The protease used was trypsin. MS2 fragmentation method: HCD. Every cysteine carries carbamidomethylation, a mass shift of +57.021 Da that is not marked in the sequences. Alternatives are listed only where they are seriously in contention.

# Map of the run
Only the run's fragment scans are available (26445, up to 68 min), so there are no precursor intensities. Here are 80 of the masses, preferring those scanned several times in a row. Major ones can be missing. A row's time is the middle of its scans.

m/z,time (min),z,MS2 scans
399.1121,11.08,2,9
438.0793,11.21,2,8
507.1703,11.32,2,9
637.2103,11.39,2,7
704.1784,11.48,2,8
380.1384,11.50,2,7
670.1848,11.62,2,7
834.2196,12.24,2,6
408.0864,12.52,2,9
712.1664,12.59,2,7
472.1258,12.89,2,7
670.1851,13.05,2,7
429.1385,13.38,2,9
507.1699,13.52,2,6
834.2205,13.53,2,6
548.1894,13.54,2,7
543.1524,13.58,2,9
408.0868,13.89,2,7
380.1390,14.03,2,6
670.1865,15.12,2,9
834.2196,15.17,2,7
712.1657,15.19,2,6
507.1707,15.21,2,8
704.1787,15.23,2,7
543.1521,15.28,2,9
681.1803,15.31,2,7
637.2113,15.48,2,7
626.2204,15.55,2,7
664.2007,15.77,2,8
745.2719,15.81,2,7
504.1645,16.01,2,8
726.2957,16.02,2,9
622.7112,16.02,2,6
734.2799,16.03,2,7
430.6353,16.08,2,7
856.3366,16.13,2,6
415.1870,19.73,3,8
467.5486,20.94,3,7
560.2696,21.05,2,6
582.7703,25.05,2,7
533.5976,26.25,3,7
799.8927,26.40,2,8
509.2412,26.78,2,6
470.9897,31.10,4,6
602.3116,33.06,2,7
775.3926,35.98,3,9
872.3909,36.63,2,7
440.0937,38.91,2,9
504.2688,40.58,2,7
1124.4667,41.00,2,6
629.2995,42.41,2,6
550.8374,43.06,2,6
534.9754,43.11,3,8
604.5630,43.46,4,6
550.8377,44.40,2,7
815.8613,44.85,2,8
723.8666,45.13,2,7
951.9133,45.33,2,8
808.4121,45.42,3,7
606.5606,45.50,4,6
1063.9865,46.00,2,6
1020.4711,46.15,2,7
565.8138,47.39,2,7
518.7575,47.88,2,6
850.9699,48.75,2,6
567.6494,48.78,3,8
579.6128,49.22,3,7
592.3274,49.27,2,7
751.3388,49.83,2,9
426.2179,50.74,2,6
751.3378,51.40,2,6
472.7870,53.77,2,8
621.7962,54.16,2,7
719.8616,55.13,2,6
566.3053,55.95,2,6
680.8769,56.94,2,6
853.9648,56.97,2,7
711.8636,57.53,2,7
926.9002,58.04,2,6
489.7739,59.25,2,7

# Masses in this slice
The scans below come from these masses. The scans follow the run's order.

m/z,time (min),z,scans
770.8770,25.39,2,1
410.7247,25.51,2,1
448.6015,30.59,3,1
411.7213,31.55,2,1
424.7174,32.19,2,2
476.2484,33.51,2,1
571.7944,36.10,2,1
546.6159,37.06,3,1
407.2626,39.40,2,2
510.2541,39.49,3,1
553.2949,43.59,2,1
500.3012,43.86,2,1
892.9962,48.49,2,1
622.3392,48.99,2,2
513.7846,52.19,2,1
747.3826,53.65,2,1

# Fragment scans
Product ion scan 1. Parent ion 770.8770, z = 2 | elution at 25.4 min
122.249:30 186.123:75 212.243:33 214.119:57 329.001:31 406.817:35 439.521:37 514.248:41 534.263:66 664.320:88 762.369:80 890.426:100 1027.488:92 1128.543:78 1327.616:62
Fragment ions:
  534.263 y5
  762.369 y7
  890.426 y8
  1027.488 y9
  514.248 y9++
  1128.543 y10
  1327.616 y12
  664.320 y12++
  214.119 b2
  186.123 a2
Putative peptide: NVAQTHQIDSSGQR, 90%

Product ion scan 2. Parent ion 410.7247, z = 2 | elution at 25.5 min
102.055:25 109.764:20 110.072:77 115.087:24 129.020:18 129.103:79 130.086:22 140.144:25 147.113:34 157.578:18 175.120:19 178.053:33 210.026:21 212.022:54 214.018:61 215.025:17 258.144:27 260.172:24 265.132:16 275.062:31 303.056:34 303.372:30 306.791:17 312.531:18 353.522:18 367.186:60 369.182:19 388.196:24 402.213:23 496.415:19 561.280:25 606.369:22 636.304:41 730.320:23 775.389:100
Fragment ions: none made
Putative peptide: no reliable match

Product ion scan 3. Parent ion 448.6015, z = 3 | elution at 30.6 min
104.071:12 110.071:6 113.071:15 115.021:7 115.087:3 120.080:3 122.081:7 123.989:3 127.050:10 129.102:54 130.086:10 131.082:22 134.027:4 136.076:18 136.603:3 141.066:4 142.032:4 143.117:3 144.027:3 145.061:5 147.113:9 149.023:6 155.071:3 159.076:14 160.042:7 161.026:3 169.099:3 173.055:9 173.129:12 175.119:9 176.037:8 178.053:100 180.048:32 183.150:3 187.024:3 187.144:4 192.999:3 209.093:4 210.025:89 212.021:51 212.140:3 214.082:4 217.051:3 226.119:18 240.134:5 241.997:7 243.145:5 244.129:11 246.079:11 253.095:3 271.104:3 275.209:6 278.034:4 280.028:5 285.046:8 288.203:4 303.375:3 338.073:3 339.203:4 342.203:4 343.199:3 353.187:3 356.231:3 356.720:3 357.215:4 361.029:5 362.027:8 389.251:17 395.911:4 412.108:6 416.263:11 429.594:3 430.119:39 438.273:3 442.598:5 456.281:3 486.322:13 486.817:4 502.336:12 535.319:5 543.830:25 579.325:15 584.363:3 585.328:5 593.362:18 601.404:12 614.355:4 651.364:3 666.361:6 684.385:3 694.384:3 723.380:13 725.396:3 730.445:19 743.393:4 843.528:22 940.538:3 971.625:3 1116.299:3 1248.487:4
Fragment ions:
  147.113 y1
  275.209 y2
  389.251 y3
  502.336 y4
  601.404 y5
  730.445 y6
  843.528 y7
  971.625 y8
  486.322 y8++
  543.830 y9++
  593.362 y10++
  395.911 y10+++
  429.594 y11+++
  159.076 b2
  614.355 b6
  743.393 b7
  129.102 y1-H2O
  130.086 y1-NH3
  356.720 y6-H2O++
  357.215 y6-NH3++
  535.319 y9-NH3++
  584.363 y10-H2O++
  141.066 b2-H2O
  240.134 b3-H2O
  131.082 a2
  442.598 precursor-H2O+++
  342.203 internal LEV
  343.199 internal VDK
  356.231 internal INK
  456.281 internal VDKL
Putative peptide: GTVDKLEVINKK, 99%

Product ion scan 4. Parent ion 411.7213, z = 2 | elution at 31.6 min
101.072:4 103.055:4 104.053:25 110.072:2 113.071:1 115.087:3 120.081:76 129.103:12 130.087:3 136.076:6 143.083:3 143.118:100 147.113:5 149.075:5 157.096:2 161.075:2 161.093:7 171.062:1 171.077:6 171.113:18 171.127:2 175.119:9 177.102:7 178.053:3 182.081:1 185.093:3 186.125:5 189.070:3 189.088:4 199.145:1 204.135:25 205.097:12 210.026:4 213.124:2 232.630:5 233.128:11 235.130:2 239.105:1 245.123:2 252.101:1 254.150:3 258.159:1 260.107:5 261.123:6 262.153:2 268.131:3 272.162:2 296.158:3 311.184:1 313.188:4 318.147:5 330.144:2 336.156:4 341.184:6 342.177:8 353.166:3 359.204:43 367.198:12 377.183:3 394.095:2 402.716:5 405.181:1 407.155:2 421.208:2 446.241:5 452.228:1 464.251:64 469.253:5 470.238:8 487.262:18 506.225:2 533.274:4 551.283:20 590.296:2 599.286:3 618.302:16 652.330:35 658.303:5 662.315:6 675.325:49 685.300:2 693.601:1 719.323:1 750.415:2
Fragment ions:
  147.113 y1
  204.135 y2
  367.198 y3
  464.251 y4
  232.630 y4++
  551.283 y5
  652.330 y6
  171.113 b2
  272.162 b3
  129.103 y1-H2O
  130.087 y1-NH3
  186.125 y2-H2O
  446.241 y4-H2O
  533.274 y5-H2O
  254.150 b3-H2O
  341.184 b4-H2O
  143.118 a2
  402.716 precursor-H2O++
  157.096 internal SP-CO
  161.093 internal TS-CO
  171.077 internal TS-H2O
  185.093 internal SP
  189.088 internal TS
  233.128 internal PY-CO
  261.123 internal PY
  318.147 internal PYG
  136.076 Imm-Y
Putative peptide: GLTSPYGK, 99%

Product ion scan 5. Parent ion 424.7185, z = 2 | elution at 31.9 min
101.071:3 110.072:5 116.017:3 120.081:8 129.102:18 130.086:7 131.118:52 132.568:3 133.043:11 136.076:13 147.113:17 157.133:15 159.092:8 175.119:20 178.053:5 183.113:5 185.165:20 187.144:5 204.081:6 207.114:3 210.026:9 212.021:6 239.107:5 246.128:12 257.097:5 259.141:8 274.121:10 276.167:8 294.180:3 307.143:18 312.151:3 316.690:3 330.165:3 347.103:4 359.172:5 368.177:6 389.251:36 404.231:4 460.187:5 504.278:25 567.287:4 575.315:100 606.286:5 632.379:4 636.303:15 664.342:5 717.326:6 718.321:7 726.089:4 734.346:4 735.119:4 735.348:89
Fragment ions:
  175.119 y1
  276.167 y2
  389.251 y3
  504.278 y4
  575.315 y5
  735.348 y6
  368.177 y6++
  274.121 b2
  460.187 b4
  259.141 y2-NH3
  718.321 y6-NH3
  359.172 y6-H2O++
  246.128 a2
  330.165 internal DIT
  347.103 internal CAD
  133.043 Imm-C(cam)
Putative peptide: LCADITR, 99%

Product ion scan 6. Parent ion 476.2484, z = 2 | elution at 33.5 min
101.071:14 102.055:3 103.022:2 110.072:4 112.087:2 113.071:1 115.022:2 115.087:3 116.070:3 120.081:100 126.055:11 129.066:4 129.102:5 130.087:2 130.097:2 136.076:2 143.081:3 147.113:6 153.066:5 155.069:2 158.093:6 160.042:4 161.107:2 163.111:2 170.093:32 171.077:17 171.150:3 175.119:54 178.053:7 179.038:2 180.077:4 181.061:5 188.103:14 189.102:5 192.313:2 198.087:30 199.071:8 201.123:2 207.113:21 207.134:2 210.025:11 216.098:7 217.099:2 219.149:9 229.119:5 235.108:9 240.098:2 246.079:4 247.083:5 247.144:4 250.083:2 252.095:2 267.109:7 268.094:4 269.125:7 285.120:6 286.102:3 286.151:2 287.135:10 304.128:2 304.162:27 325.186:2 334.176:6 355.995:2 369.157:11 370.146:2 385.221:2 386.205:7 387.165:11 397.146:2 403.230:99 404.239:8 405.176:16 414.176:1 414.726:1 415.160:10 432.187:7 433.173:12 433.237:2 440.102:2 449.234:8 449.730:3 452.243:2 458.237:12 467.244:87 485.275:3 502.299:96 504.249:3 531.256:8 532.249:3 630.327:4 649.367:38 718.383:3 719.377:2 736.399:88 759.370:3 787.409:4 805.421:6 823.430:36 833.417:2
Fragment ions:
  175.119 y1
  304.162 y2
  403.230 y3
  502.299 y4
  649.367 y5
  325.186 y5++
  736.399 y6
  823.430 y7
  216.098 b2
  158.093 y1-NH3
  286.151 y2-H2O
  287.135 y2-NH3
  385.221 y3-H2O
  386.205 y3-NH3
  485.275 y4-NH3
  718.383 y6-H2O
  719.377 y6-NH3
  805.421 y7-H2O
  198.087 b2-H2O
  199.071 b2-NH3
  285.120 b3-H2O
  286.102 b3-NH3
  432.187 b4-H2O
  433.173 b4-NH3
  531.256 b5-H2O
  630.327 b6-H2O
  759.370 b7-H2O
  101.071 a1
  188.103 a2
  467.244 precursor-H2O++
  201.123 internal VE-CO
  207.113 internal SF-CO
  217.099 internal SF-H2O
  219.149 internal FV-CO
  229.119 internal VE
  235.108 internal SF
  247.144 internal FV
  334.176 internal SFV
  102.055 Imm-E
  112.087 Imm-R-NH3
  120.081 Imm-F
Putative peptide: QSSFVVER, 99%

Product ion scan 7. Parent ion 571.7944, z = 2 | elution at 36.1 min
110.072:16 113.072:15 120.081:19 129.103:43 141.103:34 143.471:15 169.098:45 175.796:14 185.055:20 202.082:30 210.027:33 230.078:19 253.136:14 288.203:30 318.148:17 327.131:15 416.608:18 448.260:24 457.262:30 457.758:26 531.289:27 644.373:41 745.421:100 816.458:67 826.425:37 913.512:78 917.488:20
Fragment ions:
  288.203 y2
  531.289 y4
  644.373 y5
  745.421 y6
  816.458 y7
  913.512 y8
  457.262 y8++
  230.078 b2
  327.131 b3
  202.082 a2
  141.103 internal PA-CO
  169.098 internal PA
Putative peptide: NDPATINELR, 99%

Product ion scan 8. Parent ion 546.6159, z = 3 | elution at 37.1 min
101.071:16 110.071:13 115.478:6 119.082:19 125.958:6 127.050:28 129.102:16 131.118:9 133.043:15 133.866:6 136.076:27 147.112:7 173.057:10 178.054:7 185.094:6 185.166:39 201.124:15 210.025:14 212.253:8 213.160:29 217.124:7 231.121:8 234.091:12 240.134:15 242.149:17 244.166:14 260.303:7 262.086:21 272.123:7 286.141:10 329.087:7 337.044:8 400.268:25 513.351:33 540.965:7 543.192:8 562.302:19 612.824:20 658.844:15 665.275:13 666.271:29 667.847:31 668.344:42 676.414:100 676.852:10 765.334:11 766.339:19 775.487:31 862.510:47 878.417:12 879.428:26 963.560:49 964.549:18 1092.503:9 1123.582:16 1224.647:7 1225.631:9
Fragment ions:
  147.112 y1
  244.166 y2
  400.268 y3
  513.351 y4
  676.414 y5
  775.487 y6
  862.510 y7
  963.560 y8
  1123.582 y9
  562.302 y9++
  1224.647 y10
  612.824 y10++
  676.852 y11++
  173.057 b2
  286.141 b3
  129.102 y1-H2O
  667.847 y11-H2O++
  668.344 y11-NH3++
  234.091 internal TC-CO
  242.149 internal IQ
  262.086 internal TC
  101.071 Imm-Q
  133.043 Imm-C(cam)
  136.076 Imm-Y
Putative peptide: GDIQTCTSVYLRPK, 99%

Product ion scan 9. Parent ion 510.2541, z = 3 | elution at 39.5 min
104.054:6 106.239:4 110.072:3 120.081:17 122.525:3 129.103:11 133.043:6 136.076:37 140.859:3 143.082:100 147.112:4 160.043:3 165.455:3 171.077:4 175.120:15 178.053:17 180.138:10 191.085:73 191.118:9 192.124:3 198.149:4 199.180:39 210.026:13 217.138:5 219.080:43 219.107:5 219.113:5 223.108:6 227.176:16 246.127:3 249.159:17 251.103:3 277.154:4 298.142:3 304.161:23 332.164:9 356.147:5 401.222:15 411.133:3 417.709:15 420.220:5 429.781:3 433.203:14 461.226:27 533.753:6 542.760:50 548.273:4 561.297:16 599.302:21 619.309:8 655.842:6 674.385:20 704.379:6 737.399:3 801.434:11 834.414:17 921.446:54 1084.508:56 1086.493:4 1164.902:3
Fragment ions:
  175.120 y1
  304.161 y2
  433.203 y3
  561.297 y4
  674.385 y5
  834.414 y6
  417.709 y6++
  921.446 y7
  461.226 y7++
  1084.508 y8
  542.760 y8++
  599.302 y9++
  655.842 y10++
  219.080 b2
  332.164 b3
  533.753 y8-H2O++
  191.085 a2
  199.180 internal II-CO
  223.108 internal YS-CO
  227.176 internal II
  249.159 internal IY-CO
  251.103 internal YS
  277.154 internal IY
  411.133 internal YSC
  104.054 Imm-M
  133.043 Imm-C(cam)
  136.076 Imm-Y
Putative peptide: SMIIYSCLKEER, 99%

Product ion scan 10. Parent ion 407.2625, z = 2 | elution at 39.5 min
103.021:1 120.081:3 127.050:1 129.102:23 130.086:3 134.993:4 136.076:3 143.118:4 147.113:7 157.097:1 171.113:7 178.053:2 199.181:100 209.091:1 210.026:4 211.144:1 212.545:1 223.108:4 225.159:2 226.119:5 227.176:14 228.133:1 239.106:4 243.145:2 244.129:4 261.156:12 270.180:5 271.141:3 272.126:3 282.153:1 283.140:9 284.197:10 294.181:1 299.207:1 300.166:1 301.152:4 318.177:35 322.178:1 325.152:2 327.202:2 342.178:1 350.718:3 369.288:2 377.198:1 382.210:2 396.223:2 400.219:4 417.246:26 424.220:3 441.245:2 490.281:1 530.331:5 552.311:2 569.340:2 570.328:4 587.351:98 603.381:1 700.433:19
Fragment ions:
  147.113 y1
  261.156 y2
  318.177 y3
  417.246 y4
  530.331 y5
  587.351 y6
  294.181 y6++
  700.433 y7
  350.718 y7++
  227.176 b2
  284.197 b3
  129.102 y1-H2O
  130.086 y1-NH3
  243.145 y2-H2O
  244.129 y2-NH3
  300.166 y3-H2O
  301.152 y3-NH3
  400.219 y4-NH3
  570.328 y6-NH3
  199.181 a2
  143.118 internal IG-CO
  157.097 internal VG
  171.113 internal IG
  270.180 internal GLV
  271.141 internal VGN
  327.202 internal GLVG
Putative peptide: LIGLVGNK, 99%

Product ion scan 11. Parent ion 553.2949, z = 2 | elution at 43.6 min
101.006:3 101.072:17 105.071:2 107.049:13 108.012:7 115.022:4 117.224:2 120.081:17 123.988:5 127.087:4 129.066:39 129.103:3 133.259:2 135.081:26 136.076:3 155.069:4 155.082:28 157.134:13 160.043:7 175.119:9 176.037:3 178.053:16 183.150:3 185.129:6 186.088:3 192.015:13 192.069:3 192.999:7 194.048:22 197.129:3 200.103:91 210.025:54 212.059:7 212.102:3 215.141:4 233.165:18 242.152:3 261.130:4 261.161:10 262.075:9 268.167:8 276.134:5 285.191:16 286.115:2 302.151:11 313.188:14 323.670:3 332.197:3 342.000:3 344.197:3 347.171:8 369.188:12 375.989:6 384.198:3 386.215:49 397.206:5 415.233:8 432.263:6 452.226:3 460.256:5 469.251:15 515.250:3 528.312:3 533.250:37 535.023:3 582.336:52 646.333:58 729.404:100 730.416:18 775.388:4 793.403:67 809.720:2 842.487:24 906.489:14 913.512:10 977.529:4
Fragment ions:
  175.119 y1
  386.215 y3
  533.250 y4
  646.333 y5
  323.670 y5++
  793.403 y6
  397.206 y6++
  906.489 y7
  977.529 y8
  129.066 b2
  200.103 b3
  313.188 b4
  460.256 b5
  369.188 y3-NH3
  469.251 y4-CH4SO
  582.336 y5-CH4SO
  729.404 y6-CH4SO
  842.487 y7-CH4SO
  101.072 a2
  285.191 a4
  432.263 a5
  157.134 internal AL-CO
  185.129 internal AL
  212.102 internal PN
  233.165 internal LF-CO
  261.130 internal LM[Oxidation]
  261.161 internal LF
  332.197 internal ALF
  120.081 Imm-F
Putative peptide: GAALFLM[Oxidation]PNR, 99%

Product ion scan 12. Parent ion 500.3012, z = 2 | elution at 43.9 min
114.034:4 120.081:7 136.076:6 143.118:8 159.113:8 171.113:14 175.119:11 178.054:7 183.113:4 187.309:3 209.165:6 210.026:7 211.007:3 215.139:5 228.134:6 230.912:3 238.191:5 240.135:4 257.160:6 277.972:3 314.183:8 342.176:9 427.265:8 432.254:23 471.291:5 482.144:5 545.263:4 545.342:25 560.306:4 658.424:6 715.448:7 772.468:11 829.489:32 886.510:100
Fragment ions:
  175.119 y1
  432.254 y4
  545.342 y5
  658.424 y6
  715.448 y7
  772.468 y8
  829.489 y9
  886.510 y10
  171.113 b2
  228.134 b3
  342.176 b5
  143.118 a2
  314.183 a5
Putative peptide: IGGGGLIGSLR, 99%

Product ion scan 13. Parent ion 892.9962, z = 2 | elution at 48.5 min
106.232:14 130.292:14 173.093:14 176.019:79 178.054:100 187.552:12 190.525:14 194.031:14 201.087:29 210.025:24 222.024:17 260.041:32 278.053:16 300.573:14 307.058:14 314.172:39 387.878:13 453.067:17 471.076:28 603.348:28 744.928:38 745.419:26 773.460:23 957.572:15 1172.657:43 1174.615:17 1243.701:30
Fragment ions:
  603.348 y6
  773.460 y8
  957.572 y10
  201.087 b2
  314.172 b3
  173.093 a2
Putative peptide: AELARASQ[Deamidated]ALAVNISAAK, 65% or AELARASQALAVNISAAK isolated at M+1, 5%
Deamidation and a 13C precursor both add about 1 Da.

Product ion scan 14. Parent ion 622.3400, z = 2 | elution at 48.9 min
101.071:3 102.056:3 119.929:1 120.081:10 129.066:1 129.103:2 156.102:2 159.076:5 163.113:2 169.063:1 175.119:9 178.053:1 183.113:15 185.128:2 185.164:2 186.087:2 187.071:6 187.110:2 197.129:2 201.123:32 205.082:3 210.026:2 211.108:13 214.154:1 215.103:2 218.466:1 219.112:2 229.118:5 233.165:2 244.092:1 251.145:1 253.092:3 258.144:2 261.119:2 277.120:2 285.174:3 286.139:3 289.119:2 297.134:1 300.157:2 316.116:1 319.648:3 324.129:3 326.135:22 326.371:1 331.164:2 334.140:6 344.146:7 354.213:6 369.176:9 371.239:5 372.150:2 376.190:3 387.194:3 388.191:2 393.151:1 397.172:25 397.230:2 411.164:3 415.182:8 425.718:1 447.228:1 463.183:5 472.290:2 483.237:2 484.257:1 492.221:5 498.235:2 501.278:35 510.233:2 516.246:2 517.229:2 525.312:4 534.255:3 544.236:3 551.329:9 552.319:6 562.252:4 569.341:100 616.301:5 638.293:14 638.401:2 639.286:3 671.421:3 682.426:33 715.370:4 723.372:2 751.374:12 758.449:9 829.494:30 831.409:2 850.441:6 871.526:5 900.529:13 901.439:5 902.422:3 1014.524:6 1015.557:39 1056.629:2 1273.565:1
Fragment ions:
  175.119 y1
  371.239 y3
  472.290 y4
  569.341 y5
  285.174 y5++
  682.426 y6
  829.494 y7
  900.529 y8
  1015.557 y9
  229.118 b2
  344.146 b3
  415.182 b4
  562.252 b5
  354.213 y3-NH3
  551.329 y5-H2O
  552.319 y5-NH3
  211.108 b2-H2O
  326.135 b3-H2O
  397.172 b4-H2O
  544.236 b5-H2O
  102.056 a1
  201.123 a2
  534.255 a5
  187.110 internal VD-CO
  197.129 internal PV
  215.103 internal VD
  219.112 internal AF
  286.139 internal VDA
  334.140 internal DAF
  447.228 internal DAFI
  120.081 Imm-F
Putative peptide: EVDAFIPTPVR, 99%
Another precursor seems to contribute: DAGQISGLNVLR, 2+, precursor 621.84. Ions: b2 187.071, b3 244.092, b4 372.150, y6 671.421, y7 758.449

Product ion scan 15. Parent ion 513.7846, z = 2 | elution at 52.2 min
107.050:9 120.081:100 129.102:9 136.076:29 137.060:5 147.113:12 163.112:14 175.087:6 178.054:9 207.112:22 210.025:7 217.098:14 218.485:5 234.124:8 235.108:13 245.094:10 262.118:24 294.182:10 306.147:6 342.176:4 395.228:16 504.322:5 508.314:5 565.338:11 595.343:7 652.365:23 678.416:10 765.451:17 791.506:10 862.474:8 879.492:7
Fragment ions:
  147.113 y1
  294.182 y2
  395.228 y3
  508.314 y4
  595.343 y5
  652.365 y6
  765.451 y7
  879.492 y8
  262.118 b2
  129.102 y1-H2O
  862.474 y8-NH3
  245.094 b2-NH3
  234.124 a2
  120.081 Imm-F
Putative peptide: FNLGSITFK, 99%

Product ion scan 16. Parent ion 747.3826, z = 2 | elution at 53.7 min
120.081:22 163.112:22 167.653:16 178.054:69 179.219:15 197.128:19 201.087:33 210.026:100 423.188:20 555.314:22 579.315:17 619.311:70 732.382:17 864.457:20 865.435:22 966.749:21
Fragment ions:
  423.188 y3
  619.311 y5
  732.382 y6
  201.087 b2
  555.314 y5-CH4SO
  120.081 Imm-F
Putative peptide: EALFDSVIPVM[Oxidation]EK, 90%

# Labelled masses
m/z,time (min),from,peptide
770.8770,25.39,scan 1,NVAQTHQIDSSGQR
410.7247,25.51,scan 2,not assigned
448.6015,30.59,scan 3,GTVDKLEVINKK
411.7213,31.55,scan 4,GLTSPYGK
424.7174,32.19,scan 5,LCADITR
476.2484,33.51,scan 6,QSSFVVER
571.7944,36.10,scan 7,NDPATINELR
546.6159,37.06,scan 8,GDIQTCTSVYLRPK
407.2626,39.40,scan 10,LIGLVGNK
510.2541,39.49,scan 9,SMIIYSCLKEER
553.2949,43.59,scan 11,GAALFLM[Oxidation]PNR
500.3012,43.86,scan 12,IGGGGLIGSLR
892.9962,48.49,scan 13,AELARASQ[Deamidated]ALAVNISAAK (uncertain)
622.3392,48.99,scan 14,EVDAFIPTPVR
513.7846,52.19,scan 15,FNLGSITFK
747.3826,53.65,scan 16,EALFDSVIPVM[Oxidation]EK